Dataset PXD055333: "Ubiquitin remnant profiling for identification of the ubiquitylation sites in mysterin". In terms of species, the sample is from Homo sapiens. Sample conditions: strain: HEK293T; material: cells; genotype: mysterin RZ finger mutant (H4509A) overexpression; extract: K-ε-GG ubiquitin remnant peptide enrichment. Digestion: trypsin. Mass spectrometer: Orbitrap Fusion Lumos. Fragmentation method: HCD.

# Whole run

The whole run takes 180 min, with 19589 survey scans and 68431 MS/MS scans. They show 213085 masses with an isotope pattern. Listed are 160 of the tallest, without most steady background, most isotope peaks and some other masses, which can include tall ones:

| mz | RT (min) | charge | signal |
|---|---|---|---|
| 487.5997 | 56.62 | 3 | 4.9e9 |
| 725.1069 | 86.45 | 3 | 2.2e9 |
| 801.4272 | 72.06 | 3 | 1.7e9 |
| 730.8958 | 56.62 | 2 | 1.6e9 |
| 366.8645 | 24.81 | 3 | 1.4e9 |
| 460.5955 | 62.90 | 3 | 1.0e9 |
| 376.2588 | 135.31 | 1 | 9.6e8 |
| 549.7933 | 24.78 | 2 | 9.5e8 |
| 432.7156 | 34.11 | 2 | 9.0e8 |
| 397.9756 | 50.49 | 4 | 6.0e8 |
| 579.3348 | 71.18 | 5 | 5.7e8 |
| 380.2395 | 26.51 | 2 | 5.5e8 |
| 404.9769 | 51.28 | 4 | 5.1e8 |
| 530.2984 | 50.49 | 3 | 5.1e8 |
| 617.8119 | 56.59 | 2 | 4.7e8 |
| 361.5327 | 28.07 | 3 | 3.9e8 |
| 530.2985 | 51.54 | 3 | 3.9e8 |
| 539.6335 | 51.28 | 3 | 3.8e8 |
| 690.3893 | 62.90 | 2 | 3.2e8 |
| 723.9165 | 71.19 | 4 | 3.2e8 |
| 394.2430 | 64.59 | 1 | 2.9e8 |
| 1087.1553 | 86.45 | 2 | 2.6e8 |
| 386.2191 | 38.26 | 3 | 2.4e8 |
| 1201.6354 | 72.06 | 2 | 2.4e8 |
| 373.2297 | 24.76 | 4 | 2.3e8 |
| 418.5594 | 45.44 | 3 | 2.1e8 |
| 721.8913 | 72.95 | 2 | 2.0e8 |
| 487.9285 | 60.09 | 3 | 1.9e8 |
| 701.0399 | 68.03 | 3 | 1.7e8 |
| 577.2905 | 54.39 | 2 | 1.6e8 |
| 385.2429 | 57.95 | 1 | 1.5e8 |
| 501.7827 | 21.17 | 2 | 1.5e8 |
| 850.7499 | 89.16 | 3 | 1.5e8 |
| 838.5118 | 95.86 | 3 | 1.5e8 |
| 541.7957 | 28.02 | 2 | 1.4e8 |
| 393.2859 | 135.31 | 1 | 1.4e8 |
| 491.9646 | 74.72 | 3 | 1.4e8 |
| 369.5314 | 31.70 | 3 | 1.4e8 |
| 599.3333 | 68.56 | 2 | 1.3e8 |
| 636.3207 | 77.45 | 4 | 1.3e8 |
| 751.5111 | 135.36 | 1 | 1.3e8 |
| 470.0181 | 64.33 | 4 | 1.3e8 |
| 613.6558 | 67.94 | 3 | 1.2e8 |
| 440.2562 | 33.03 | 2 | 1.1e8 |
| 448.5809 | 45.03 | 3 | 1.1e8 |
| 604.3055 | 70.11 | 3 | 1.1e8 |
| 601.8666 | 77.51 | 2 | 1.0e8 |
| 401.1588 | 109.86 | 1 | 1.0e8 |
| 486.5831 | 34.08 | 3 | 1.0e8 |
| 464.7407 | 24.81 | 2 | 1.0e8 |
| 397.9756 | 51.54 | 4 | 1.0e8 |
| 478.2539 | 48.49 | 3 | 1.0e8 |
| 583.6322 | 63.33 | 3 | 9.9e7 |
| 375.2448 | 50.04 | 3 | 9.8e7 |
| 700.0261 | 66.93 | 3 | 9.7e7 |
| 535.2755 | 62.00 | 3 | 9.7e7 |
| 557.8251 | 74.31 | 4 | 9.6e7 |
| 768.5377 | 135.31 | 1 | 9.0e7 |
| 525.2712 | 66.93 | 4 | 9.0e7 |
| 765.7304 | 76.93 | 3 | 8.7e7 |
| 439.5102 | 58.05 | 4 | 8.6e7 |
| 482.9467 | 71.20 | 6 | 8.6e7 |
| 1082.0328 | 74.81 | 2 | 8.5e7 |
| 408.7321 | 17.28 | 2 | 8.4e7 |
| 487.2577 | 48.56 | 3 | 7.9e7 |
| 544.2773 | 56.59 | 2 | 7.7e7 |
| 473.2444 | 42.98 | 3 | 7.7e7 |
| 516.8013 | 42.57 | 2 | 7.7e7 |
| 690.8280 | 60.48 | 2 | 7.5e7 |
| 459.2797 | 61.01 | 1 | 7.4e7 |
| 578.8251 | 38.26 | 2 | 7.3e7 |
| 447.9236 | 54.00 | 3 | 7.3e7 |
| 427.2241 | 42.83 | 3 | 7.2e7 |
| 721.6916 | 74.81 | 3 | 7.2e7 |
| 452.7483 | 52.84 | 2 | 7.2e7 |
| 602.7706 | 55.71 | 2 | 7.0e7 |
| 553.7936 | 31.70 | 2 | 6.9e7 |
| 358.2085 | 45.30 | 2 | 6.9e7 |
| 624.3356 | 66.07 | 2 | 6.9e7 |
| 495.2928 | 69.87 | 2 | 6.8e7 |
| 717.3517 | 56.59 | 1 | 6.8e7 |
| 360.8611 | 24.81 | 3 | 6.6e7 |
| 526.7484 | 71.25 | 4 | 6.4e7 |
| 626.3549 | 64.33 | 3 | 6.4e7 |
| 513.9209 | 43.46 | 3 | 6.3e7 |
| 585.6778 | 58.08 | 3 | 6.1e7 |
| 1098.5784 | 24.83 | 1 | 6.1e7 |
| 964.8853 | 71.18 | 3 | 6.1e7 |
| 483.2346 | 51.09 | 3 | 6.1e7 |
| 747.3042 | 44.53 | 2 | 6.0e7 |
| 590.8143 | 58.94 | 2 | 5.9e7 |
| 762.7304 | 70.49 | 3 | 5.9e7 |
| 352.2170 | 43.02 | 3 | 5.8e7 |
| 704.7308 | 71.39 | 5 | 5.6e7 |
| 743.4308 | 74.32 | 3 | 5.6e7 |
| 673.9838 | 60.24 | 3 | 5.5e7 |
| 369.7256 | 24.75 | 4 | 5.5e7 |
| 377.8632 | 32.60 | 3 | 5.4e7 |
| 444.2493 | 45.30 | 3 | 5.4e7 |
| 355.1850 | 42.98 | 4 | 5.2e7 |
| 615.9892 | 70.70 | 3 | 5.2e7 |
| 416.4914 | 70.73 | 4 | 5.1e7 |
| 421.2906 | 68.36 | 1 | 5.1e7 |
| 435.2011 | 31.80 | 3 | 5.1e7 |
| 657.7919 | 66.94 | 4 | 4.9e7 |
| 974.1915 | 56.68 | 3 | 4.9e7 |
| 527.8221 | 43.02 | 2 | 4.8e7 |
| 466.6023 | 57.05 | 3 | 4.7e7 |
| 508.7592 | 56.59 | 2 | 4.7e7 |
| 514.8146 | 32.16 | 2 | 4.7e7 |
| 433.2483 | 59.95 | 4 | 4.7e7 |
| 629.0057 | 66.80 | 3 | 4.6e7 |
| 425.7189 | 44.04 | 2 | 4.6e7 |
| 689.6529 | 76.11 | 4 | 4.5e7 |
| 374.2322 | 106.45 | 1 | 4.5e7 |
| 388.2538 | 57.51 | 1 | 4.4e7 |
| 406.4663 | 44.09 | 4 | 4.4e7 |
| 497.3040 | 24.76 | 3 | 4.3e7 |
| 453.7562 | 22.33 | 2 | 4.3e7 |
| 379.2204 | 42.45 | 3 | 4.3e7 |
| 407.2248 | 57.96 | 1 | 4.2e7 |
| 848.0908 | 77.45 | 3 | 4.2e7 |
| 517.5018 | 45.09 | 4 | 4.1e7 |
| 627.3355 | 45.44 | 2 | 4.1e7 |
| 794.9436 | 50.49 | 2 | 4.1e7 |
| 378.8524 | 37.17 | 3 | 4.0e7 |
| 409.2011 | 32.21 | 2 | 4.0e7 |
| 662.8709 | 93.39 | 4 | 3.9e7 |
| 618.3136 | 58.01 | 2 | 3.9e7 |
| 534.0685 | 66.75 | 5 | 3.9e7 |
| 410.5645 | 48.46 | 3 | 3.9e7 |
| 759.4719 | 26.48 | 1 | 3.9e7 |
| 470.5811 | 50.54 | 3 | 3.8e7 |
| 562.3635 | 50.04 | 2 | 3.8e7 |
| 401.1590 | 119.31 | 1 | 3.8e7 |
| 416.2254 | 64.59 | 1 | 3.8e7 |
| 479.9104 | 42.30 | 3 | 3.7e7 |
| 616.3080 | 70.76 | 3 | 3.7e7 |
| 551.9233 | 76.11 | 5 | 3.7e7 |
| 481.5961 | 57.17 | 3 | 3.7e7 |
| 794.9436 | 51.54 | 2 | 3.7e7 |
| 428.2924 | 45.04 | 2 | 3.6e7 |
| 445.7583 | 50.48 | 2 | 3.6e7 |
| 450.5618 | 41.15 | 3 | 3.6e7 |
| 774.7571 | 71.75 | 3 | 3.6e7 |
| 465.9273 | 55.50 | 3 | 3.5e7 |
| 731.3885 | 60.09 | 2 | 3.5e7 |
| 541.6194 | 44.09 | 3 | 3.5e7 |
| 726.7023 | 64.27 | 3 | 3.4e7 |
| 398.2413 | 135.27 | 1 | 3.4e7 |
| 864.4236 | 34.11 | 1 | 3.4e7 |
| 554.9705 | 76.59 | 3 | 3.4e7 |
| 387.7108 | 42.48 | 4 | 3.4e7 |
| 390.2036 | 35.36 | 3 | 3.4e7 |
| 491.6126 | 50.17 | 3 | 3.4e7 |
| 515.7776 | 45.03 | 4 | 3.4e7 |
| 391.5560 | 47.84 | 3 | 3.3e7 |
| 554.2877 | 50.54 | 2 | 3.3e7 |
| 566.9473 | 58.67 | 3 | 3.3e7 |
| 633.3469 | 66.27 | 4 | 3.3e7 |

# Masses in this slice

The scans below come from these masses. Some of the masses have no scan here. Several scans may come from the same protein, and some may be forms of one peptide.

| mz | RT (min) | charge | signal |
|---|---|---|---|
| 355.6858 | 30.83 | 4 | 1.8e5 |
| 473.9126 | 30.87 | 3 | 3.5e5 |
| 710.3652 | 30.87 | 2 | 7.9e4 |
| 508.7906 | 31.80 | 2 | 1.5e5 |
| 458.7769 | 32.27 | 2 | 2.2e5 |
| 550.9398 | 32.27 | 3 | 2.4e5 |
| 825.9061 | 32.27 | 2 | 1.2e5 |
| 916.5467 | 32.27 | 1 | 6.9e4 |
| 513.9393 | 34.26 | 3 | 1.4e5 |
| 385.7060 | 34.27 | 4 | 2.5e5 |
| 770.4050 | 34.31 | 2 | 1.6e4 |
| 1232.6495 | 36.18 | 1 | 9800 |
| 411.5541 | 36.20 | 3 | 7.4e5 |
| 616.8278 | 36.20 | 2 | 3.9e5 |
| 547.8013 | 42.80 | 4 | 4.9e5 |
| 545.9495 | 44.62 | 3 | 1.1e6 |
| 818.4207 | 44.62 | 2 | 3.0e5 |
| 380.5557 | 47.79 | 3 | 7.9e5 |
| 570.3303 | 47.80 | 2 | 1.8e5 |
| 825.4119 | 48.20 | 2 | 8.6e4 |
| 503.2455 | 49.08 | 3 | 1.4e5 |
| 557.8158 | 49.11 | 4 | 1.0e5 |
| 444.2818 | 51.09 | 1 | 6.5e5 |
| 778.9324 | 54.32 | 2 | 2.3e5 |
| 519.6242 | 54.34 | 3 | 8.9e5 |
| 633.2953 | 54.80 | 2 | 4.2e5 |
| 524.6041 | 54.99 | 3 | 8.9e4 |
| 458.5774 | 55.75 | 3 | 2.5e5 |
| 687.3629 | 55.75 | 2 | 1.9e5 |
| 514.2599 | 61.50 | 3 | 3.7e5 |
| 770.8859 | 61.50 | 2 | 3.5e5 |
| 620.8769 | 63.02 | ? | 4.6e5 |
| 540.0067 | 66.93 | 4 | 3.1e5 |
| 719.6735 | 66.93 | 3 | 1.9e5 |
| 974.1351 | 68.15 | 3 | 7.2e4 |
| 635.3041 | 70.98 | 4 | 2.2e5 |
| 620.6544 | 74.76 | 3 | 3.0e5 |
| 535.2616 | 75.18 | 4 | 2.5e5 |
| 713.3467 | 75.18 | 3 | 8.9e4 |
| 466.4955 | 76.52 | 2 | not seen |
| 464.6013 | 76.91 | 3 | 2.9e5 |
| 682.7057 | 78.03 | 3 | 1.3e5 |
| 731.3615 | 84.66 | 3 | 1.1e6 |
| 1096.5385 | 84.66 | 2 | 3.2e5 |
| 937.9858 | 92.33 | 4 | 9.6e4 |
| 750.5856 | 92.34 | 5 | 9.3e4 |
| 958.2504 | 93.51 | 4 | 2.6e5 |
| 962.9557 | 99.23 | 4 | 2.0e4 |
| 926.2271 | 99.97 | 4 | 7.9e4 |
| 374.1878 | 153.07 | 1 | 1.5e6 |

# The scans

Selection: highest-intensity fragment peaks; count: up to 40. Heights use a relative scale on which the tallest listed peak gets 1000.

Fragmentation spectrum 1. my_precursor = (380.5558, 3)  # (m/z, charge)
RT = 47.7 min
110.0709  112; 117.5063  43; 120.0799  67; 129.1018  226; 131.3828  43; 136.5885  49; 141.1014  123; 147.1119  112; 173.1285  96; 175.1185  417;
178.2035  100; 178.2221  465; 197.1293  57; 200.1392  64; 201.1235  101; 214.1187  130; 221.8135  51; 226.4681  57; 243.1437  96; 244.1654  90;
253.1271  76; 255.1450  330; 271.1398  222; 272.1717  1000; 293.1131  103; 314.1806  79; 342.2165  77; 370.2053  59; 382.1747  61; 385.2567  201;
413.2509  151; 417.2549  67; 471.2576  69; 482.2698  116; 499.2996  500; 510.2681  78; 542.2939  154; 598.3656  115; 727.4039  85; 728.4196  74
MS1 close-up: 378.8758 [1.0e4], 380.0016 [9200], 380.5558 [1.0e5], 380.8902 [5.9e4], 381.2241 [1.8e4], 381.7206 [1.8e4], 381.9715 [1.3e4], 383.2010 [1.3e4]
Assigned peaks: y1 +R = 175.12 | y2 +P = 272.17 | y2²⁺ = 136.59 | y3 +I = 385.26 | y4 +N = 499.30 | y5 +V = 598.37 | y6 +E = 727.40 | b2 +AK[+114.0429] = 314.18 | b3 +V = 413.25 | b4 +E = 542.29 | y2-NH3 = 255.15 | y4-NH3 = 482.27 | int VN = 214.12 | int K[+114.0429]VE = 471.26
First choice: AK[+114.0429]VEVNIPR - near certain
Protein: Protein pelota homolog (PELO, Q9BRX2)

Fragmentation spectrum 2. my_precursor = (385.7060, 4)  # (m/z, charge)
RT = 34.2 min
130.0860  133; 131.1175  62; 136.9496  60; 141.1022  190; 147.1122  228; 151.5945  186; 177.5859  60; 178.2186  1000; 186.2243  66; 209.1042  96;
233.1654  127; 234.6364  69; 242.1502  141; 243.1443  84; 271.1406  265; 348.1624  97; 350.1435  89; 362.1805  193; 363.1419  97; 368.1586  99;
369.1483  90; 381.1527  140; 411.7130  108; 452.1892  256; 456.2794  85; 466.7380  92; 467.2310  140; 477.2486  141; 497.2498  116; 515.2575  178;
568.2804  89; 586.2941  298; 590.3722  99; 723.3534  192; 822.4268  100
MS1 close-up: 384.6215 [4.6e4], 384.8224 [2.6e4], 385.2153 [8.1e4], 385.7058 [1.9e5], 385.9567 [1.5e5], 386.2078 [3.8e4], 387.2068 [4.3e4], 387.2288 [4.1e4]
Assigned peaks: y1 +K = 147.11 | y5 = 515.26 | y6 +A = 586.29 | y7 +H = 723.35 | y7²⁺ = 362.18 | y8 +V = 822.43 | y8²⁺ = 411.71 | b3 +SK[+114.0429]F = 477.25 | y1-NH3 = 130.09 | y5-H2O = 497.25 | y6-H2O = 568.28 | y9-H2O²⁺ = 466.74 | y9-NH3²⁺ = 467.23
First choice: SK[+114.0429]FLQVHASSGHK - near certain
Protein: Protein pelota homolog (PELO, Q9BRX2)

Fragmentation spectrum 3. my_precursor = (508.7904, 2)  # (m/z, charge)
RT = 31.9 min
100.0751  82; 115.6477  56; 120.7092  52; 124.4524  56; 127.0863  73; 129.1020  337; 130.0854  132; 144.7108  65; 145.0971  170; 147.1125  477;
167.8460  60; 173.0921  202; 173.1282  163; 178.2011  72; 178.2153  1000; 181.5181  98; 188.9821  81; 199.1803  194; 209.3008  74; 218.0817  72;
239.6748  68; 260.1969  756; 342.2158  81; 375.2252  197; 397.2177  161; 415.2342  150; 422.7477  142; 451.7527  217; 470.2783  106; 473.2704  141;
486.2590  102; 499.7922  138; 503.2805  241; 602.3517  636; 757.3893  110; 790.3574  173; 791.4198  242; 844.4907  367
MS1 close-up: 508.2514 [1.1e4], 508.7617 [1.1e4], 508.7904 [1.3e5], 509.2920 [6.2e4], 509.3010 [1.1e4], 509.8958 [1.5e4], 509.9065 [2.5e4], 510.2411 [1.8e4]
Assigned peaks: y1 +K = 147.11 | y2 +I = 260.20 | y3 +D = 375.23 | y4 +Q = 503.28 | y5 +V = 602.35 | y6 +K[+114.0429] = 844.49 | y6²⁺ = 422.75 | y7²⁺ +T = 473.27 | b2 +AT = 173.09 | b3 +K[+114.0429] = 415.23 | b6 +VQD = 757.39 | y1-H2O = 129.10 | y1-NH3 = 130.09 | y4-NH3 = 486.26 | b3-H2O = 397.22 | a2 = 145.10 | p-H2O²⁺ = 499.79 | int K[+114.0429]V = 342.22
First choice: ATK[+114.0429]VQDIK - near certain
Protein: Guanine nucleotide-binding protein G(s) subunit alpha isoforms short (GNAS, P63092)

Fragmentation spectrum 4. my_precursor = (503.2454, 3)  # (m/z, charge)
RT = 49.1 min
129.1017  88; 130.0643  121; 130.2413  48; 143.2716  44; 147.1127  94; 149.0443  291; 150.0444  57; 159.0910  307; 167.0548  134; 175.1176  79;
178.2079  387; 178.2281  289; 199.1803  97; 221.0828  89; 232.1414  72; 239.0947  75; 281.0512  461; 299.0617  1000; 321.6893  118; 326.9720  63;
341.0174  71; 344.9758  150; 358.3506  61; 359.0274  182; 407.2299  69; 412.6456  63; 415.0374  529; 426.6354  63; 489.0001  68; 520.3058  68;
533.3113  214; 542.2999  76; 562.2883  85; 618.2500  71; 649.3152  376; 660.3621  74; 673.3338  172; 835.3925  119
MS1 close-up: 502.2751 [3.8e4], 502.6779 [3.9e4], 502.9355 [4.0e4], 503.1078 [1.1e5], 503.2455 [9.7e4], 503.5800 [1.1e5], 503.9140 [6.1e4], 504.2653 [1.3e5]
Assigned peaks: y1 +K = 147.11 | y5 = 562.29 | y6 +S = 649.32 | y7 +W = 835.39 | b4 = 542.30 | b5 +M = 673.33 | y1-H2O = 129.10 | immonium W = 159.09
First choice: K[+114.0429]LGEMWSEQSAK - very likely
Protein: High mobility group protein B2 (HMGB2, P26583)

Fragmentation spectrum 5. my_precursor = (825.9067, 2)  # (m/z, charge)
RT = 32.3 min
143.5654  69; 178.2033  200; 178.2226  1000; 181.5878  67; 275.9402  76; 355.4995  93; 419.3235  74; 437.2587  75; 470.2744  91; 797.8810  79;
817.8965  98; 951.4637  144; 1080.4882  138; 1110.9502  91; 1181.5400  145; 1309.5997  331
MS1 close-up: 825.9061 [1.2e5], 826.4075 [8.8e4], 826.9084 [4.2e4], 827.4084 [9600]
Assigned peaks: y10 = 951.46 | y11 +E = 1080.49 | y12 +T = 1181.54 | y13 +Q = 1309.60 | b3 +K[+114.0429]VQ = 470.27
First choice: K[+114.0429]VQTESSTGSVGSNR - very likely
Protein: Protein pelota homolog (PELO, Q9BRX2)

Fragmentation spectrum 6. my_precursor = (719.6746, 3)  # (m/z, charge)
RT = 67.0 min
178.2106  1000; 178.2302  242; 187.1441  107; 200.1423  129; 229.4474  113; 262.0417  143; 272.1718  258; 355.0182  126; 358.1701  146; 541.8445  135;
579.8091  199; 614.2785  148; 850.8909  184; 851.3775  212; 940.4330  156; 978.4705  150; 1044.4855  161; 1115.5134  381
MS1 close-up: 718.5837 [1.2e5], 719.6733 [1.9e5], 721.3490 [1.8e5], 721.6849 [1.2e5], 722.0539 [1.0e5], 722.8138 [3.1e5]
Assigned peaks: y2 +PR = 272.17 | y8 = 1044.49 | y9 +A = 1115.51 | y13²⁺ = 850.89 | b2 +K[+114.0429]D = 358.17
First choice: K[+114.0429]DVFFYQADDEHYIPR - very likely
Protein: Tubulin gamma-1 chain (TUBG1, P23258) (or a close relative)

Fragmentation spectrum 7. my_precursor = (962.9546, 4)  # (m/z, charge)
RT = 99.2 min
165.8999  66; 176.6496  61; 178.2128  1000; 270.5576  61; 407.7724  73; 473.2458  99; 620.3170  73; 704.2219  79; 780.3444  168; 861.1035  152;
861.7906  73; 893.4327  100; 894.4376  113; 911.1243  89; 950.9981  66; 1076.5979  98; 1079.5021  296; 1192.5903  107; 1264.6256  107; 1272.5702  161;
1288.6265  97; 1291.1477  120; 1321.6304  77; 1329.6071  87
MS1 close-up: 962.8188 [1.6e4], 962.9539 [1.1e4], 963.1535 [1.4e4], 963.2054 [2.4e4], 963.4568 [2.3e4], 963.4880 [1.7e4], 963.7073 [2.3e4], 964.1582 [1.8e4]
Assigned peaks: none
First choice: no reliable match

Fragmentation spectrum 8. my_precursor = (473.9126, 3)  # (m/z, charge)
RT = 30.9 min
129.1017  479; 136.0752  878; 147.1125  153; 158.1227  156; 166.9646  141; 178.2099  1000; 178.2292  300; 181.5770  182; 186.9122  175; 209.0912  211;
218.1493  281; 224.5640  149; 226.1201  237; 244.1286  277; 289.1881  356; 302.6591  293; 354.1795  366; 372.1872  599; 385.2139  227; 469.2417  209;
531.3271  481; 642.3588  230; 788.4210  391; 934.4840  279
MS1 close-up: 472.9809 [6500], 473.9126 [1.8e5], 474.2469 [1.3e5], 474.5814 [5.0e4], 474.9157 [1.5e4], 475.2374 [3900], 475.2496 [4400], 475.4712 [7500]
Assigned peaks: y1 +K = 147.11 | y2 +A = 218.15 | y3 +A = 289.19 | y4 +K[+114.0429] = 531.33 | y6 +EQ = 788.42 | b2 +DK = 244.13 | b3 +Q = 372.19 | b4 +P = 469.24 | y1-H2O = 129.10 | y5-NH3 = 642.36 | b2-H2O = 226.12 | b3-H2O = 354.18 | immonium Y = 136.08
First choice: DKQPYEQK[+114.0429]AAK - near certain
Protein: High mobility group protein B2 (HMGB2, P26583)

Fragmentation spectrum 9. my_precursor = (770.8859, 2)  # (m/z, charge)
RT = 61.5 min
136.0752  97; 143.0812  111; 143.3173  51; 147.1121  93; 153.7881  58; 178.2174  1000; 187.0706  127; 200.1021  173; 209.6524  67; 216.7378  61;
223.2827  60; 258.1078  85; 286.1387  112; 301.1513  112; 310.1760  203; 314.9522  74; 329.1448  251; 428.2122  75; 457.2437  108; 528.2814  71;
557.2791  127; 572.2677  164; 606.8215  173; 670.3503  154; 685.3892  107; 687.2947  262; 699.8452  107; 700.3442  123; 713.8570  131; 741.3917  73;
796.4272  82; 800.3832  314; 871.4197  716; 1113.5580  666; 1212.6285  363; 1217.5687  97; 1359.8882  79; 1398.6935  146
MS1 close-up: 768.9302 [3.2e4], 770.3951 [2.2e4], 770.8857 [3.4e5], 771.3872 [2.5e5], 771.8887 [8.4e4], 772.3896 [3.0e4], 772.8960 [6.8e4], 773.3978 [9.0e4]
Assigned peaks: y1 +K = 147.11 | y2 +Y = 310.18 | y3 +F = 457.24 | y4 +D = 572.27 | y5 +D = 687.29 | y6 +L = 800.38 | y7 +A = 871.42 | y8 +K[+114.0429] = 1113.56 | y8²⁺ = 557.28 | y9 +V = 1212.63 | y9²⁺ = 606.82 | y11 +GE = 1398.69 | y11²⁺ = 699.85 | b2 +AA = 143.08 | b3 +G = 200.10 | b4 +E = 329.14 | b5 +V = 428.21 | b6 +K[+114.0429] = 670.35 | b7 +A = 741.39 | a4 = 301.15 | int GE = 187.07 | int AGE = 258.11 | int GEV = 286.14 | immonium Y = 136.08 | y11²⁺ M+1 = 700.34
First choice: AAGEVK[+114.0429]ALDDFYK - near certain
Protein: Protein pelota homolog (PELO, Q9BRX2)

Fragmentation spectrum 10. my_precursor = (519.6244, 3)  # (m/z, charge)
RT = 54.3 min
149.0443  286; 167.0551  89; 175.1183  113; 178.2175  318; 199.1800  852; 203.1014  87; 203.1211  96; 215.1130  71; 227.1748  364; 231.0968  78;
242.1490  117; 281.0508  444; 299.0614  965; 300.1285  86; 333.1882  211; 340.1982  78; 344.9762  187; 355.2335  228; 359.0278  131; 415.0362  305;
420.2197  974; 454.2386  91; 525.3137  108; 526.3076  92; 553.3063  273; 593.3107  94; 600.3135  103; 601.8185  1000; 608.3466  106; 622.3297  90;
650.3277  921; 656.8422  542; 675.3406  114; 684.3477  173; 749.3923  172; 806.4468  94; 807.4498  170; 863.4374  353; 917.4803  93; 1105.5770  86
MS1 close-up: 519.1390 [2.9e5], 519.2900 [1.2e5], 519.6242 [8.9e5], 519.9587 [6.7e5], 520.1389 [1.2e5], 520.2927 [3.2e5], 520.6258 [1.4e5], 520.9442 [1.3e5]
Assigned peaks: y1 +R = 175.12 | y3 +TG = 333.19 | y4 +S = 420.22 | y6 +MV = 650.33 | y7 +V = 749.39 | y8 +N = 863.44 | y9 +K[+114.0429] = 1105.58 | y10²⁺ +P = 601.82 | b2 +LL = 227.17 | b3 +Q = 355.23 | y2-NH3 = 215.11 | y10-NH3²⁺ = 593.31 | y11-H2O²⁺ = 656.84 | a2 = 199.18 | int LQ = 242.15 | int PK[+114.0429] = 340.20 | int PK[+114.0429]N = 454.24 | int PK[+114.0429]NV = 553.31 | int PK[+114.0429]NVM = 684.35
First choice: LLQPK[+114.0429]NVMVSTGR - near certain
Protein: Tubulin gamma-1 chain (TUBG1, P23258) (or a close relative)

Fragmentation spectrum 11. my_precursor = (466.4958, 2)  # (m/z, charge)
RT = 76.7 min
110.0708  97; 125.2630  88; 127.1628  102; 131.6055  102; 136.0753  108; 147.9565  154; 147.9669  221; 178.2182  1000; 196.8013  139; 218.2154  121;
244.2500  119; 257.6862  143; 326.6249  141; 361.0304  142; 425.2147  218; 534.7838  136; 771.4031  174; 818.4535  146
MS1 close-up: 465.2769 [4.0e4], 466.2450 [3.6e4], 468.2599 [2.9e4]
Assigned peaks: none
First choice: unknown

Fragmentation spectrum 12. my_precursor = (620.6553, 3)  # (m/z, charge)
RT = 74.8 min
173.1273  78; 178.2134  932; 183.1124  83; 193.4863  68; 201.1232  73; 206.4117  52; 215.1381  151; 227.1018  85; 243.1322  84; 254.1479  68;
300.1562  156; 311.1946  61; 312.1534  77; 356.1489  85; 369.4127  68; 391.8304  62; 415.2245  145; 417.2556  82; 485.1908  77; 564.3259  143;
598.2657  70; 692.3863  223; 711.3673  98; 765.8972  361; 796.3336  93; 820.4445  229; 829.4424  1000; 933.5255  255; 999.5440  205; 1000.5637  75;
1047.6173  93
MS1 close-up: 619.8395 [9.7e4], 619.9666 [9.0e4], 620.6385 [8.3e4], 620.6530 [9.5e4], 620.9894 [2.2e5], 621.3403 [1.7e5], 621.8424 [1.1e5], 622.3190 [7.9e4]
Assigned peaks: y2 +K[+114.0429]R = 417.26 | y3 +F = 564.33 | y4 +Q = 692.39 | y5 +Q = 820.44 | y6 +L = 933.53 | y11²⁺ = 765.90 | b2 +LS = 201.12 | b2-H2O = 183.11 | b3-H2O = 312.15 | b7-H2O = 796.33 | a2 = 173.13 | int EPEE = 485.19
First choice: LSEPEEELLQQFK[+114.0429]R - near certain
Protein: Inner nuclear membrane protein Man1 (LEMD3, Q9Y2U8)

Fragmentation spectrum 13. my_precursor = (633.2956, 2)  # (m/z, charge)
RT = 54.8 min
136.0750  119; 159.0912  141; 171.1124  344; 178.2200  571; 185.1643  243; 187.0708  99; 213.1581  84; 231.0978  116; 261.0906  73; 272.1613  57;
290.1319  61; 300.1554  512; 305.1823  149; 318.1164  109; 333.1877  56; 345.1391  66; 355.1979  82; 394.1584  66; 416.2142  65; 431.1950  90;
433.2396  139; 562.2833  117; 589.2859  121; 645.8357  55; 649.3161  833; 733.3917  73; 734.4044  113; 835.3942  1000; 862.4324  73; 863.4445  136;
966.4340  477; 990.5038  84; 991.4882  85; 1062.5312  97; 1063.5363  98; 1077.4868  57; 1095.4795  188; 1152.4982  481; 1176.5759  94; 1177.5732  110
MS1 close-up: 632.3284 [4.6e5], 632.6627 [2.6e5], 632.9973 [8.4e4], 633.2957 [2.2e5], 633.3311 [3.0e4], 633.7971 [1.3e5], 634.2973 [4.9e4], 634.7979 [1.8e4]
Compared with scan 4, this peptide measures about 242.14 Da lighter. Recurring here: scan 4's y5, y6 and y7. Moved by the same mass: scan 4's b4 to 300.16 (b3 here), b5 to 431.20 (b4 here).
Assigned peaks: y3 +SAK = 305.18 | y4 +Q = 433.24 | y5 +E = 562.28 | y6 +S = 649.32 | y7 +W = 835.39 | y8 +M = 966.43 | y9 +E = 1095.48 | y10 +G = 1152.50 | b2 +LG = 171.11 | b3 +E = 300.16 | b4 +M = 431.20 | y4-NH3 = 416.21 | a3 = 272.16 | int GE = 187.07 | int EM = 261.09 | int SEQ = 345.14 | immonium W = 159.09
First choice: LGEMWSEQSAK - near certain
Protein: High mobility group protein B2 (HMGB2, P26583)

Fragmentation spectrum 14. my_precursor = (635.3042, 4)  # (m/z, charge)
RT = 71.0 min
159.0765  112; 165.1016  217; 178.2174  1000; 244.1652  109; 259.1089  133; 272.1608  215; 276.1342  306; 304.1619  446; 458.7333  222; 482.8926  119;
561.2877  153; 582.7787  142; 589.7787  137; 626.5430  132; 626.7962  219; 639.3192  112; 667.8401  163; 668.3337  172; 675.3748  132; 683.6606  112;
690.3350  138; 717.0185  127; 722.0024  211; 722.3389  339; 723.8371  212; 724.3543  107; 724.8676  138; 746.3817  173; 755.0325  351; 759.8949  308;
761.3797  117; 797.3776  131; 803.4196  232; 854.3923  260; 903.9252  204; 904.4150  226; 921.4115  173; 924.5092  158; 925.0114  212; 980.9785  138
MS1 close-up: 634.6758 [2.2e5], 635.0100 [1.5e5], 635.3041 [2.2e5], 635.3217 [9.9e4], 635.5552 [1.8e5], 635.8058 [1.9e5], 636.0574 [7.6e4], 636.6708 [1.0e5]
Assigned peaks: y2 +ER = 304.16 | y8²⁺ = 458.73 | y10²⁺ +FD = 589.78 | y12²⁺ +HM = 723.84 | y12³⁺ = 482.89 | y13²⁺ +F = 797.38 | y14²⁺ +N = 854.39 | y15²⁺ +V = 903.93 | y16³⁺ +K[+114.0429] = 683.66 | y17³⁺ +D = 722.00 | y18³⁺ +V = 755.03 | b2 +FQ = 276.13 | b2-NH3 = 259.11 | y17³⁺ M+1 = 722.34
First choice: FQVDK[+114.0429]VNFHMFDVGGQRDER - near certain
Protein: Guanine nucleotide-binding protein G(s) subunit alpha isoforms short (GNAS, P63092) (or a close relative)

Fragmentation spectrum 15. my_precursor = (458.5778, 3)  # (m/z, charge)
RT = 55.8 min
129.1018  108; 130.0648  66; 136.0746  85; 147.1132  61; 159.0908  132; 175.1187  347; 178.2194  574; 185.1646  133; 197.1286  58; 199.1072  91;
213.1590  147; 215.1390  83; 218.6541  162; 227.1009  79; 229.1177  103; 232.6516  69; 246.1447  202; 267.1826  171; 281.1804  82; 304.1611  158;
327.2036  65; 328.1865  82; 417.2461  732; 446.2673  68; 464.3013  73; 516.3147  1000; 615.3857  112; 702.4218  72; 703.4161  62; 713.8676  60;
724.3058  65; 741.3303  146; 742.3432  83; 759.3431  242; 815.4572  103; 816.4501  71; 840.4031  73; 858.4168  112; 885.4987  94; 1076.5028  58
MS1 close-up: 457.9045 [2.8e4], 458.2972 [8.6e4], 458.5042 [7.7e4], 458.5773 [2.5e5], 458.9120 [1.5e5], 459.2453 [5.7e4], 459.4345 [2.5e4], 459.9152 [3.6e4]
Assigned peaks: y1 +R = 175.12 | y2 +E = 304.16 | y3 +L = 417.25 | y4 +V = 516.31 | y5 +V = 615.39 | y6 +S = 702.42 | b5 = 759.34 | b6 +V = 858.42 | b5-H2O = 741.33 | b6-H2O = 840.40 | int VL-CO = 185.16 | int VL = 213.16 | immonium W = 159.09
First choice: K[+114.0429]QWDSVVLER - near certain
Protein: Protein pelota homolog (PELO, Q9BRX2)

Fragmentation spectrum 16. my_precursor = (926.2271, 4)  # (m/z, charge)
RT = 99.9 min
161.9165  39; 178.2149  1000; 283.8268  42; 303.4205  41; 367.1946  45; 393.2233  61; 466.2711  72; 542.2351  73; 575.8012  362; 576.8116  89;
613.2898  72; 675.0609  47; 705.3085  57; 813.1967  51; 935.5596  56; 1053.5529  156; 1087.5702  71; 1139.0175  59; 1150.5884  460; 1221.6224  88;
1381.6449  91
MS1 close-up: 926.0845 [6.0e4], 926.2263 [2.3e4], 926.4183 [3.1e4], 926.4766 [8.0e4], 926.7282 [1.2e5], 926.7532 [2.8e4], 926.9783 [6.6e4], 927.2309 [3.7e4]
Assigned peaks: y3 +FAR = 393.22 | y9 = 1053.55 | y10 +P = 1150.59 | y10²⁺ = 575.80 | y11 +A = 1221.62 | y12 +C[+57.0215] = 1381.64 | int APPT = 367.19
First choice: QSLGELIGTLNAAK[+114.0429]VPADTEVVC[+57.0215]APPTAYIDFAR - toss-up
Protein: Triosephosphate isomerase (TPI1, P60174), if the peptide is right

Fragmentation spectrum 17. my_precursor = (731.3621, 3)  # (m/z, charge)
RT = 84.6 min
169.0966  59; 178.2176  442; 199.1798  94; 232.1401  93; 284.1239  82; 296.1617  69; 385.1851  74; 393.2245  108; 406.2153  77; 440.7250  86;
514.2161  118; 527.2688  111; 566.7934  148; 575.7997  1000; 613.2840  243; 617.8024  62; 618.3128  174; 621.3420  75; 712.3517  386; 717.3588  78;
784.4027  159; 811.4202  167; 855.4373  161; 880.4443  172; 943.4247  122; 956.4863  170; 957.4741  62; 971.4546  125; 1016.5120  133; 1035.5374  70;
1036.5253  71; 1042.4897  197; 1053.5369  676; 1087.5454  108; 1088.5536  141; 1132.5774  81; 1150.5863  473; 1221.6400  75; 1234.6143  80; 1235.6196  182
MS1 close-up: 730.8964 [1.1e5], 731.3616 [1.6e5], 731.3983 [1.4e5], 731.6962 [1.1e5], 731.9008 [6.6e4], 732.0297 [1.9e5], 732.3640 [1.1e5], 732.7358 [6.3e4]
Assigned peaks: y3 +FAR = 393.22 | y5 +ID = 621.34 | y6 +Y = 784.40 | y7 +A = 855.44 | y8 +T = 956.49 | y9 +P = 1053.54 | y9²⁺ = 527.27 | y10 +P = 1150.59 | y10²⁺ = 575.80 | y11 +A = 1221.64 | b6 = 613.28 | b7 +V = 712.35 | b8 +V = 811.42 | b9 +C[+57.0215] = 971.45 | b10 +A = 1042.49 | y9-H2O = 1035.54 | y10-H2O = 1132.58 | y10-H2O²⁺ = 566.79 | int PA = 169.10 | int PAD = 284.12 | int PPT = 296.16 | int PADTE = 514.22
First choice: VPADTEVVC[+57.0215]APPTAYIDFAR - near certain
Protein: Triosephosphate isomerase (TPI1, P60174)

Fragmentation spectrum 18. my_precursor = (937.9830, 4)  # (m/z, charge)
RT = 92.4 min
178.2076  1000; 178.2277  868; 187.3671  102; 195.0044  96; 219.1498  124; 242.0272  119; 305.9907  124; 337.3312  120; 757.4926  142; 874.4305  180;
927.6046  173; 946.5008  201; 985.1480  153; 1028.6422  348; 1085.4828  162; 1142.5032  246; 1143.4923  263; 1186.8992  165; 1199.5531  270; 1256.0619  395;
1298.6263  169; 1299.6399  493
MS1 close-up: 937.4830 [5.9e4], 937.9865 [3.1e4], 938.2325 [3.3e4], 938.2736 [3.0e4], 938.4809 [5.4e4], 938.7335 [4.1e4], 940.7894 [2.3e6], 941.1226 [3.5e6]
Assigned peaks: y6 = 757.49 | y8 +GI = 927.60 | y9 +T = 1028.64 | b20²⁺ = 1142.50 | b22²⁺ +IN = 1256.06 | a2 = 219.15
First choice: FVSAIEGMHPNQEDHETFVDINPLTGIILK[+114.0429]AAK - toss-up or FVSAIEGMHPNQEDHETFVDINPLTGIILKAAK[+114.0429] - long shot
Localization is not certain.
Protein: Lysosome membrane protein 2 (SCARB2, Q14108), if the peptide is right

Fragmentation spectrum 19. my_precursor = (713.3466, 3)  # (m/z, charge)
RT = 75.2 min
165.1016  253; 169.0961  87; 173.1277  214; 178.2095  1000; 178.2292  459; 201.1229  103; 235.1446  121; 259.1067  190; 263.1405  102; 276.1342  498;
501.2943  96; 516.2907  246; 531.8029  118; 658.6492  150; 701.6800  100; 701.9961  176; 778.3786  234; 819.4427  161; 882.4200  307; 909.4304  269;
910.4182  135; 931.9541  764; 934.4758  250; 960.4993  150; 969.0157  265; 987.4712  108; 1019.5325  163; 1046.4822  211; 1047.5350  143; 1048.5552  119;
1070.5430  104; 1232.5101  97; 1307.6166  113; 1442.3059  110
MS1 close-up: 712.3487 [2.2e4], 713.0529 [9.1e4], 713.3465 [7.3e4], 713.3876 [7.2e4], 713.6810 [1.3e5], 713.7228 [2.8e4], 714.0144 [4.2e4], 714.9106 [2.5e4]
Assigned peaks: y5 = 516.29 | y7 +FD = 778.38 | y8 +M = 909.43 | y9 +H = 1046.48 | y11 +NF = 1307.62 | y14²⁺ +DK[+114.0429]V = 882.42 | y15²⁺ +V = 931.95 | b2 +FQ = 276.13 | y16-NH3²⁺ = 987.47 | b2-NH3 = 259.11
First choice: FQVDK[+114.0429]VNFHMFDVGGQR - very likely
Protein: Guanine nucleotide-binding protein G(s) subunit alpha isoforms short (GNAS, P63092) (or a close relative)

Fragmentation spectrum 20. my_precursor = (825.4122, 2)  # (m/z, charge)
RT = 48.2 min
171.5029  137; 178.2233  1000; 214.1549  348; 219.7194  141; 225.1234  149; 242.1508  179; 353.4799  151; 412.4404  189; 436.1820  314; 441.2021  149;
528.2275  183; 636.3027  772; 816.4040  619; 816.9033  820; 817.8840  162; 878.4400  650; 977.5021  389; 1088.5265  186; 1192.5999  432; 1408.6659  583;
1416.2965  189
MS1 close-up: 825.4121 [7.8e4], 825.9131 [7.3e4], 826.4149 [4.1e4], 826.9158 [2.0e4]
Assigned peaks: y3 +C[+57.0215]EK = 436.18 | y5 +SL = 636.30 | y6 +K[+114.0429] = 878.44 | y7 +V = 977.50 | y9 +SQ = 1192.60 | y11 +SE = 1408.67 | b2 +QL = 242.15 | y8-NH3 = 1088.53 | b2-NH3 = 225.12 | b4-NH3 = 441.20 | b5-NH3 = 528.23 | a2 = 214.15 | p-H2O²⁺ = 816.40 | p-NH3²⁺ = 816.90
First choice: QLSESQVK[+114.0429]SLC[+57.0215]EK - near certain
Protein: Serine/threonine-protein phosphatase 2A catalytic subunit alpha isoform (PPP2CA, P67775)

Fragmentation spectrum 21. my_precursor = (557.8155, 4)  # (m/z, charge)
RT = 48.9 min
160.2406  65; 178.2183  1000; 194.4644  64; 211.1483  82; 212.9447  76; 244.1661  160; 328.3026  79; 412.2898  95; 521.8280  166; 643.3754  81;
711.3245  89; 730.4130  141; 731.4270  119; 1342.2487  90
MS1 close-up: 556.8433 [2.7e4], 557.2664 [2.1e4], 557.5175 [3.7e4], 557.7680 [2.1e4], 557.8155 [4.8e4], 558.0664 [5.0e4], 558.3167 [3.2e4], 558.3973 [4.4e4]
Assigned peaks: y2 +PK = 244.17 | y7 = 643.38 | y8 +S = 730.41 | b10²⁺ = 521.83
First choice: KKPRPPPALGPEETSASAGLPK - toss-up
Protein: Protein SET (SET, Q01105), if the peptide is right

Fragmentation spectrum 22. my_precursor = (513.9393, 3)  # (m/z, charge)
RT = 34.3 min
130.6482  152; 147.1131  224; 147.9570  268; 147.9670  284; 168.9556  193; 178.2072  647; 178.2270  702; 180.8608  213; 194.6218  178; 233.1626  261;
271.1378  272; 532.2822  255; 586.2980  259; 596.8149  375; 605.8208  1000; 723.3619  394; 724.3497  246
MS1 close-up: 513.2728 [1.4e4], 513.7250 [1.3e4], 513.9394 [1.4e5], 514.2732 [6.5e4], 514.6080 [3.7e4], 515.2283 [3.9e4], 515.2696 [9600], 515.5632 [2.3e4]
Same neutral mass as scan 2, in a different charge state and at about the same time. The peaks in common include scan 2's y1, y6 and y7.
Assigned peaks: y1 +K = 147.11 | y6 = 586.30 | y7 +H = 723.36 | y10²⁺ +LQV = 532.28 | y11²⁺ +F = 605.82 | y11-H2O²⁺ = 596.81
First choice: SK[+114.0429]FLQVHASSGHK - very likely
Protein: Protein pelota homolog (PELO, Q9BRX2)

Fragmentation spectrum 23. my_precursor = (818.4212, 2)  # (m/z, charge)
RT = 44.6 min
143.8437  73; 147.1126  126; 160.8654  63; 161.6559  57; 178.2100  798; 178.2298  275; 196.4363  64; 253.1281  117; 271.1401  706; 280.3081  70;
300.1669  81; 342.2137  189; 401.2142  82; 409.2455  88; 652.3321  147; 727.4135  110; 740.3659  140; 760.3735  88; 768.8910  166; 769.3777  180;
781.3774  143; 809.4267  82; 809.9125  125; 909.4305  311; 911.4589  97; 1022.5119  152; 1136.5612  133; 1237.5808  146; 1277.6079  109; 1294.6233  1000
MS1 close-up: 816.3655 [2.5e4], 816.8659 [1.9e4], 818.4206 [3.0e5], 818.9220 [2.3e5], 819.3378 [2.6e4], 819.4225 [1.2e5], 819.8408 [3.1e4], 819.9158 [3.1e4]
Assigned peaks: y1 +K = 147.11 | y3 +YV = 409.25 | y5 +NE = 652.33 | y6 +E = 781.38 | y7 +Q = 909.43 | y8 +I = 1022.51 | y9 +N = 1136.56 | y11 +GT = 1294.62 | y12²⁺ +K[+114.0429] = 768.89 | b2 +VK[+114.0429] = 342.21 | b6 = 727.41 | y11-NH3 = 1277.61 | y12-NH3²⁺ = 760.37 | p-H2O²⁺ = 809.43 | p-NH3²⁺ = 809.91 | int K[+114.0429]G = 300.17 | int K[+114.0429]GT = 401.21
First choice: VK[+114.0429]GTNIQENEYVK - near certain
Protein: Protein pelota homolog (PELO, Q9BRX2)

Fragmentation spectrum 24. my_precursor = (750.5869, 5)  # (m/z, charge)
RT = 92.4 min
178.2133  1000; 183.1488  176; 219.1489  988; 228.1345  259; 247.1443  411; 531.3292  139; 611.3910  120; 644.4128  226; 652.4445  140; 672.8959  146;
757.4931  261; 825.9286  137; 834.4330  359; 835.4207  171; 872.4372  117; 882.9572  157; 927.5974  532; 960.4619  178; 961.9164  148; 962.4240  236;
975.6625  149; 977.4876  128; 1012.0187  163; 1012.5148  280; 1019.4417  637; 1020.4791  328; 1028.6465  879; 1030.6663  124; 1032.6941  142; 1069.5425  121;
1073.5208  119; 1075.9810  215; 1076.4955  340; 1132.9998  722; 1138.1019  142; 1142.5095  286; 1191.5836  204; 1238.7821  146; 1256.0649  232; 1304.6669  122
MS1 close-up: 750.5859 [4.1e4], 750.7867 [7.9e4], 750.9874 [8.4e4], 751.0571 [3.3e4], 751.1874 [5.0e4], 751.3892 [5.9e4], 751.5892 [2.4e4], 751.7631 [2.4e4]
Assigned peaks: y4 = 531.33 | y5 +L = 644.41 | y6 +I = 757.49 | y8 +GI = 927.60 | y9 +T = 1028.65 | y11 +PL = 1238.78 | b2 +FV = 247.14 | b17²⁺ = 961.92 | b20²⁺ +FVD = 1142.51 | b22²⁺ +IN = 1256.06 | b26³⁺ = 960.46 | b29³⁺ +IIL = 1073.52 | y11-NH3²⁺ = 611.39 | b19-H2O²⁺ = 1075.98 | b19-NH3²⁺ = 1076.50 | a2 = 219.15 | int IN = 228.13 | b17²⁺ M+1 = 962.42
First choice: FVSAIEGMHPNQEDHETFVDINPLTGIILK[+114.0429]AAK - likely or FVSAIEGMHPNQEDHETFVDINPLTGIILKAAK[+114.0429] - long shot
Localization is not certain.
Protein: Lysosome membrane protein 2 (SCARB2, Q14108)

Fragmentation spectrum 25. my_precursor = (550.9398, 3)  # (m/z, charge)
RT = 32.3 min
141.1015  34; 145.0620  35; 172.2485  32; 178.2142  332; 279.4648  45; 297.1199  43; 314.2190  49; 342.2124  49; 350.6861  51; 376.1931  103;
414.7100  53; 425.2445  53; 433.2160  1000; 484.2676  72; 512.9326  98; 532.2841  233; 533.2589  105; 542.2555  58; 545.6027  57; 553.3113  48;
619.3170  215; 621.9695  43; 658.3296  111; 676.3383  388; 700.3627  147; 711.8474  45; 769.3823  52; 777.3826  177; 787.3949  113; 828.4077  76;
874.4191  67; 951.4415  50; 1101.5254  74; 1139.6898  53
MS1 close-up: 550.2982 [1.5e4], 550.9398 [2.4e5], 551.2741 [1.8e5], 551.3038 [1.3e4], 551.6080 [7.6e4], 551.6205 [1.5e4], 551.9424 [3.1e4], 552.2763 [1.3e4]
Assigned peaks: y3 +SNR = 376.19 | y4 +G = 433.22 | y5 +V = 532.28 | y6 +S = 619.32 | y7 +G = 676.34 | y8 +T = 777.38 | y10 +SS = 951.44 | b2 +K[+114.0429]V = 342.21 | b5 +QTE = 700.36 | b5²⁺ = 350.69 | b6 +S = 787.39 | b7 +S = 874.42 | y7-H2O = 658.33 | b4-H2O = 553.31 | b6-H2O = 769.38 | b10-H2O = 1101.53 | a2 = 314.22 | int GS = 145.06
First choice: K[+114.0429]VQTESSTGSVGSNR - near certain
Protein: Protein pelota homolog (PELO, Q9BRX2)

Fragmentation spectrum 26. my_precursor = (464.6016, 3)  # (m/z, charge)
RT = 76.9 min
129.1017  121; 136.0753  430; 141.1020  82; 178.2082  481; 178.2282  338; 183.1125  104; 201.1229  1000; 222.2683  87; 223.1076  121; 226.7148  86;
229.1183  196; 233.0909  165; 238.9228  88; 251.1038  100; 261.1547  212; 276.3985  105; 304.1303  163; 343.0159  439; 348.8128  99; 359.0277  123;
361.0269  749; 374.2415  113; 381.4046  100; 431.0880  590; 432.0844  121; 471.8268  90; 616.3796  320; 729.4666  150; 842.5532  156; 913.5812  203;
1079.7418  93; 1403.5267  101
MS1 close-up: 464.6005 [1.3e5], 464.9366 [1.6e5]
Assigned peaks: y2 +NK = 261.15 | y3 +L = 374.24 | y4 +K[+114.0429] = 616.38 | y5 +I = 729.47 | y6 +L = 842.55 | y7 +A = 913.58 | b2 +DL = 229.12 | y1-H2O = 129.10 | a2 = 201.12 | immonium Y = 136.08
First choice: DLYSALIK[+114.0429]LNK - near certain
Protein: CAAX prenyl protease 1 homolog (ZMPSTE24, O75844)

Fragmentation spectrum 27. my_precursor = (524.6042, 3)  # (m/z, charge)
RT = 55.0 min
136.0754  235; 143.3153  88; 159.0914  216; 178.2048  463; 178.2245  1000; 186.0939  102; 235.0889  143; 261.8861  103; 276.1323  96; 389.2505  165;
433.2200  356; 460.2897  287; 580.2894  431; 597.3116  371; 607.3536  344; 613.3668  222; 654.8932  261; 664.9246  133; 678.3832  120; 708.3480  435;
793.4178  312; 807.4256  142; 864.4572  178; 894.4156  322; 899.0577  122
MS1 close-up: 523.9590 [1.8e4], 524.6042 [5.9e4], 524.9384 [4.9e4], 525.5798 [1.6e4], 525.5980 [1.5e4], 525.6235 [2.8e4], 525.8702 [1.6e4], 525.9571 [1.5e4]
Assigned peaks: y2 +K[+114.0429]K = 389.25 | y3 +A = 460.29 | y4 +F = 607.35 | y5 +A = 678.38 | y6 +D = 793.42 | y7 +A = 864.46 | b3 +RFE = 433.22 | b4 +F = 580.29 | b5 +Q = 708.35 | b7 +AD = 894.42 | int FQ = 276.13
First choice: RFEFQADAFAK[+114.0429]K - very likely or RFEFQADAFAKK[+114.0429] - long shot
Localization is not certain.
Protein: CAAX prenyl protease 1 homolog (ZMPSTE24, O75844)

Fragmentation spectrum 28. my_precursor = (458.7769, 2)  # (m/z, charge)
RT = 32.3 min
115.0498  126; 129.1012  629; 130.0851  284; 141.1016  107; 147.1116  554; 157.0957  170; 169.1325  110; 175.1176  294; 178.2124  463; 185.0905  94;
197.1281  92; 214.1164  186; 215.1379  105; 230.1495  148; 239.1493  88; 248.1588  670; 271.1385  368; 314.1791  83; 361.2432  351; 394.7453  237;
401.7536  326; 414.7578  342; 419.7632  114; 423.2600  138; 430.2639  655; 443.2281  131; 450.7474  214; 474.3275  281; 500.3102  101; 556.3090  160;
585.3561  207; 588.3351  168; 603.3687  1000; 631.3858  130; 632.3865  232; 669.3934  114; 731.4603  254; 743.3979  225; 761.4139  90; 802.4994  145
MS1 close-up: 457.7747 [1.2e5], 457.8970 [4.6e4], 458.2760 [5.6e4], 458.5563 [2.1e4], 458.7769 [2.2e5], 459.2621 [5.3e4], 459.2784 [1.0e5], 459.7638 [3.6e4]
Assigned peaks: y1 +K = 147.11 | y2 +T = 248.16 | y3 +L = 361.24 | y4 +I = 474.33 | y5 +E = 603.37 | y6²⁺ +K[+114.0429] = 423.26 | b2 +AK[+114.0429] = 314.18 | b3 +E = 443.23 | b4 +I = 556.31 | b5 +L = 669.39 | y1-H2O = 129.10 | y1-NH3 = 130.09 | y2-H2O = 230.15 | y5-H2O = 585.36 | int LT-H2O = 197.13 | int LT = 215.14
First choice: AK[+114.0429]EILTK - near certain
Protein: Serine/threonine-protein phosphatase 2A catalytic subunit alpha isoform (PPP2CA, P67775) (or a close relative)

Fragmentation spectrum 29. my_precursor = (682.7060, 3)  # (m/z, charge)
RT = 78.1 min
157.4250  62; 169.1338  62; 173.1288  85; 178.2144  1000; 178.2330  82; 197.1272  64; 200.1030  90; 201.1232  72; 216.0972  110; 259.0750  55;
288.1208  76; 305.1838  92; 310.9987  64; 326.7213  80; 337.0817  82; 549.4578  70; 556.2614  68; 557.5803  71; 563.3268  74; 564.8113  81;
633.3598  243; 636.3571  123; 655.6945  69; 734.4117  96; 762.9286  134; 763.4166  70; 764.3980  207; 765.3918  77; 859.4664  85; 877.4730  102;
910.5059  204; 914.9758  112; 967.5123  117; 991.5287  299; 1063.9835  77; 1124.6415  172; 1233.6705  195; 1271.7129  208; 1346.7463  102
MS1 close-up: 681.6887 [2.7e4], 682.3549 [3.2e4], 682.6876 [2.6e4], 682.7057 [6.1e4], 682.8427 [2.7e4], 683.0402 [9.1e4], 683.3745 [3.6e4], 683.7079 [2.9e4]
Assigned peaks: y3 +GTK = 305.18 | y6 +SQL = 633.36 | y7 +M = 764.40 | y8 +L = 877.47 | y9 +N = 991.53 | y10 +K[+114.0429] = 1233.67 | y11 +I = 1346.75 | y15²⁺ = 859.47 | b2 +IS = 201.12 | y16-NH3²⁺ = 914.98 | a2 = 173.13
First choice: ISQATAQIK[+114.0429]NLMSQLGTK - near certain
Protein: Syntaxin-12 (STX12, Q86Y82)

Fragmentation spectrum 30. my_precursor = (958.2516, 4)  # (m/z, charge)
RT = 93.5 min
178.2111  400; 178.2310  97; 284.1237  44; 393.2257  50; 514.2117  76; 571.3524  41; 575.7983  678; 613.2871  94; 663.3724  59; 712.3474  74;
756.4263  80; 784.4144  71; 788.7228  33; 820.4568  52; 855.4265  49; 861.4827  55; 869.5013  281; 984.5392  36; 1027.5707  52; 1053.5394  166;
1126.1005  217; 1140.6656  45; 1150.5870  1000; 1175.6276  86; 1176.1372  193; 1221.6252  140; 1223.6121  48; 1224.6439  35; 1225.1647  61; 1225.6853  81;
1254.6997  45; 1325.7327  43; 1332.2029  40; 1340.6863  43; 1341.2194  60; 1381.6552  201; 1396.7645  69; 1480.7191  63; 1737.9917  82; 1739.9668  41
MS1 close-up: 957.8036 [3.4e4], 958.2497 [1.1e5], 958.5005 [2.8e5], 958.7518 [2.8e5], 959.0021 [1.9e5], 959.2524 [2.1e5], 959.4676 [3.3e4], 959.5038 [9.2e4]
Against scan 17, this peptide measures about 1637.91 Da heavier. Shared peaks include that scan's y3, y6, y7, y9, y10, y10²⁺ and y11.
Assigned peaks: y3 +FAR = 393.23 | y6 +YID = 784.41 | y7 +A = 855.43 | y9 +PT = 1053.54 | y10 +P = 1150.59 | y10²⁺ = 575.80 | y11 +A = 1221.63 | y12 +C[+57.0215] = 1381.66 | y13 +V = 1480.72 | b7 = 756.43 | b8 +I = 869.50 | b10 +GT = 1027.57 | b11 +L = 1140.67 | b12 +N = 1254.70 | b13 +A = 1325.73 | b13²⁺ = 663.37 | b14 +A = 1396.76 | b16 +K[+114.0429]V = 1737.99 | b21²⁺ = 1126.10 | b22²⁺ +V = 1175.63 | b23²⁺ +V = 1225.16 | b25²⁺ +C[+57.0215]A = 1340.69 | b25-NH3²⁺ = 1332.20 | int PAD = 284.12 | int PADTE = 514.21 | b22²⁺ M+1 = 1176.14
First choice: KQSLGELIGTLNAAK[+114.0429]VPADTEVVC[+57.0215]APPTAYIDFAR - near certain
Protein: Triosephosphate isomerase (TPI1, P60174)

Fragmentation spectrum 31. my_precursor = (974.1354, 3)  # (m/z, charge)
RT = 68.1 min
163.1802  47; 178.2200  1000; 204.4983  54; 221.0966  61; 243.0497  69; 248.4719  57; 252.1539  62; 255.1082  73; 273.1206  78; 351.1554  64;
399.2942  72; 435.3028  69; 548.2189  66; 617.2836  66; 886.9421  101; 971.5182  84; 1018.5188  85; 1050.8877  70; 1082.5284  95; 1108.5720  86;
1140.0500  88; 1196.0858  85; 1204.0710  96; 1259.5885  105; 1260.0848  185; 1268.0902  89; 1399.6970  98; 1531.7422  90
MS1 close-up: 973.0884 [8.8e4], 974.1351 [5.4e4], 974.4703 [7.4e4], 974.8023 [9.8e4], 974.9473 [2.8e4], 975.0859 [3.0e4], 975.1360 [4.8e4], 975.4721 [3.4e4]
Assigned peaks: y8 = 971.52 | y9 +H = 1108.57 | y12 +GAY = 1399.70 | y14²⁺ +K[+114.0429]M = 886.94 | y19²⁺ = 1204.07 | b3 +GTN = 273.12 | b21²⁺ = 1268.09 | b3-H2O = 255.11 | b21-NH3²⁺ = 1259.59 | b21-NH3²⁺ M+1 = 1260.08
First choice: GTNIQENEYVK[+114.0429]MGAYHTIELEPNR - very likely
Protein: Protein pelota homolog (PELO, Q9BRX2)

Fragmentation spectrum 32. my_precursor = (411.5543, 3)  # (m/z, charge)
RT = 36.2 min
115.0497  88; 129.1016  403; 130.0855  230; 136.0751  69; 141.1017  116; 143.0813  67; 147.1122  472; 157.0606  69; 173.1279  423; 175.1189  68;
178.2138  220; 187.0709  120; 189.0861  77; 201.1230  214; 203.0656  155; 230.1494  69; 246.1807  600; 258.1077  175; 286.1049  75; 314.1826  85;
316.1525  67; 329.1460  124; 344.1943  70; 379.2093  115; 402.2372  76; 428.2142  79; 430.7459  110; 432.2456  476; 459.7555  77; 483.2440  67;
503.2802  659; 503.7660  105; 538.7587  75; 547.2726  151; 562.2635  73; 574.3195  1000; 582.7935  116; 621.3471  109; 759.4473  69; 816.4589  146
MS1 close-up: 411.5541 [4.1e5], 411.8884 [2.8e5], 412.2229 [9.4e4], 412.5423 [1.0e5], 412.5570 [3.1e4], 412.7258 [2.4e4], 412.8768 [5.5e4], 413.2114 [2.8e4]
Assigned peaks: y1 +K = 147.11 | y2 +V = 246.18 | y4 +GE = 432.25 | y5 +A = 503.28 | y6 +A = 574.32 | y7 +K[+114.0429] = 816.46 | b2 +LS = 201.12 | b3 +D = 316.15 | y1-H2O = 129.10 | y1-NH3 = 130.09 | a2 = 173.13 | int AA = 143.08 | int GE = 187.07 | int SD = 203.07 | int AGE = 258.11 | int K[+114.0429]A = 314.18 | int AAGE = 329.15 | int TK[+114.0429] = 344.19
First choice: LSDTK[+114.0429]AAGEVK - near certain
Protein: Protein pelota homolog (PELO, Q9BRX2)

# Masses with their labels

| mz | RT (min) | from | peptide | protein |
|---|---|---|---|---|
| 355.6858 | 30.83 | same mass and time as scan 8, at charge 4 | DKQPYEQK[+114.0429]AAK | HMGB2 |
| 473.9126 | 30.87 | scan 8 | DKQPYEQK[+114.0429]AAK | HMGB2 |
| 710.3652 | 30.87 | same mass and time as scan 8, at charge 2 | DKQPYEQK[+114.0429]AAK | HMGB2 |
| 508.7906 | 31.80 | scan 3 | ATK[+114.0429]VQDIK | GNAS |
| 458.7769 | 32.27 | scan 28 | AK[+114.0429]EILTK | PPP2CA (or a close relative) |
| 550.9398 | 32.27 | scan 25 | K[+114.0429]VQTESSTGSVGSNR | PELO |
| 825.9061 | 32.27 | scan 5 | K[+114.0429]VQTESSTGSVGSNR | PELO |
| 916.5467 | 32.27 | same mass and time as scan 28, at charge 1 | AK[+114.0429]EILTK | PPP2CA (or a close relative) |
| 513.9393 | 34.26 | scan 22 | SK[+114.0429]FLQVHASSGHK | PELO |
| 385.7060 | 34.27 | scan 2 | SK[+114.0429]FLQVHASSGHK | PELO |
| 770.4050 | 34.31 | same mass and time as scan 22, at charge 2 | SK[+114.0429]FLQVHASSGHK | PELO |
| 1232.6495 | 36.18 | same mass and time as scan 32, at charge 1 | LSDTK[+114.0429]AAGEVK | PELO |
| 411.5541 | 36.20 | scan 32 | LSDTK[+114.0429]AAGEVK | PELO |
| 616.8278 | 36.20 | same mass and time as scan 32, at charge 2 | LSDTK[+114.0429]AAGEVK | PELO |
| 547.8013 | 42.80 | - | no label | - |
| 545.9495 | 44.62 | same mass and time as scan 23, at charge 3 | VK[+114.0429]GTNIQENEYVK | PELO |
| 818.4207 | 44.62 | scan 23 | VK[+114.0429]GTNIQENEYVK | PELO |
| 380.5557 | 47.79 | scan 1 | AK[+114.0429]VEVNIPR | PELO |
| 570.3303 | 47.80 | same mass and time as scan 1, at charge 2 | AK[+114.0429]VEVNIPR | PELO |
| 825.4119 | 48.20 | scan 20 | QLSESQVK[+114.0429]SLC[+57.0215]EK | PPP2CA |
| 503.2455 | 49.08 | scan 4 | K[+114.0429]LGEMWSEQSAK | HMGB2 |
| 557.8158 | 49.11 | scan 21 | KKPRPPPALGPEETSASAGLPK (uncertain) | SET, if the peptide is right |
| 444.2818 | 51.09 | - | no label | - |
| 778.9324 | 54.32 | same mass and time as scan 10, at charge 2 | LLQPK[+114.0429]NVMVSTGR | TUBG1 (or a close relative) |
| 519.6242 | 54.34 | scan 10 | LLQPK[+114.0429]NVMVSTGR | TUBG1 (or a close relative) |
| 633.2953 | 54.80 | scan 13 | LGEMWSEQSAK | HMGB2 |
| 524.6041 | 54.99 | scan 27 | RFEFQADAFAK[+114.0429]K (site uncertain) | ZMPSTE24 |
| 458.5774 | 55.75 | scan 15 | K[+114.0429]QWDSVVLER | PELO |
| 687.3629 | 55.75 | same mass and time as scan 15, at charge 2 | K[+114.0429]QWDSVVLER | PELO |
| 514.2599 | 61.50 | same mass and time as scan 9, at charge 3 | AAGEVK[+114.0429]ALDDFYK | PELO |
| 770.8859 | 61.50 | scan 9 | AAGEVK[+114.0429]ALDDFYK | PELO |
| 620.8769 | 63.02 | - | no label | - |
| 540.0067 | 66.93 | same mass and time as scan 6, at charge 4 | K[+114.0429]DVFFYQADDEHYIPR | TUBG1 (or a close relative) |
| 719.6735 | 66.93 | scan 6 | K[+114.0429]DVFFYQADDEHYIPR | TUBG1 (or a close relative) |
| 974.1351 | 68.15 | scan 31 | GTNIQENEYVK[+114.0429]MGAYHTIELEPNR | PELO |
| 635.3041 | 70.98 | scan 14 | FQVDK[+114.0429]VNFHMFDVGGQRDER | GNAS (or a close relative) |
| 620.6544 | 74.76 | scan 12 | LSEPEEELLQQFK[+114.0429]R | LEMD3 |
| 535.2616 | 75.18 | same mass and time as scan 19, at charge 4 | FQVDK[+114.0429]VNFHMFDVGGQR | GNAS (or a close relative) |
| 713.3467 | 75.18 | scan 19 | FQVDK[+114.0429]VNFHMFDVGGQR | GNAS (or a close relative) |
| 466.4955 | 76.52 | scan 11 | no label | - |
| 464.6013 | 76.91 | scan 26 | DLYSALIK[+114.0429]LNK | ZMPSTE24 |
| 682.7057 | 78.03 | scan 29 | ISQATAQIK[+114.0429]NLMSQLGTK | STX12 |
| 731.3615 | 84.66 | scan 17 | VPADTEVVC[+57.0215]APPTAYIDFAR | TPI1 |
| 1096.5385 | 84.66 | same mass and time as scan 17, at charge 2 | VPADTEVVC[+57.0215]APPTAYIDFAR | TPI1 |
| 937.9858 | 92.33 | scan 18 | FVSAIEGMHPNQEDHETFVDINPLTGIILK[+114.0429]AAK (uncertain) | SCARB2, if the peptide is right |
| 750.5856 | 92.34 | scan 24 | FVSAIEGMHPNQEDHETFVDINPLTGIILK[+114.0429]AAK (site uncertain) | SCARB2 |
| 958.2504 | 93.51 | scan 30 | KQSLGELIGTLNAAK[+114.0429]VPADTEVVC[+57.0215]APPTAYIDFAR | TPI1 |
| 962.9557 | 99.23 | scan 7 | no label | - |
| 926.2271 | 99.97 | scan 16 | QSLGELIGTLNAAK[+114.0429]VPADTEVVC[+57.0215]APPTAYIDFAR (uncertain) | TPI1, if the peptide is right |
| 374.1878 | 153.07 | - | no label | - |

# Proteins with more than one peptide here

- Scans 1, 2, 5, 9, 15, 22, 23, 25, 31 and 32: 8 peptides of Protein pelota homolog (PELO, Q9BRX2). These scans cover residues 46-60, 83-108, 115-124, 161-169, 238-250 and 266-283 of its 385 residues.
- Scans 3, 14 and 19: 3 peptides of Guanine nucleotide-binding protein G(s) subunit alpha isoforms short (GNAS, P63092). These scans cover residues 89-96 and 212-231 of its 394 residues. 2 of the peptides could also come from a close relative.
- Scans 4, 8 and 13: 3 peptides of High mobility group protein B2 (HMGB2, P26583). These scans cover residues 128-150 of its 209 residues.
- Scans 6 and 10: 2 peptides of Tubulin gamma-1 chain (TUBG1, P23258). These scans cover residues 48-63 and 297-309 of its 451 residues. Each could also come from a close relative.
- Scans 17 and 30: 2 peptides of Triosephosphate isomerase (TPI1, P60174). These scans cover residues 19-53 of its 249 residues. Scan 16 may belong here too.
- Scans 20 and 28: 2 peptides of Serine/threonine-protein phosphatase 2A catalytic subunit alpha isoform (PPP2CA, P67775). These scans cover residues 22-41 of its 309 residues. 1 of the peptides could also come from a close relative.
- Scans 26 and 27: 2 peptides of CAAX prenyl protease 1 homolog (ZMPSTE24, O75844). These scans cover residues 413-424 and 430-440 of its 475 residues.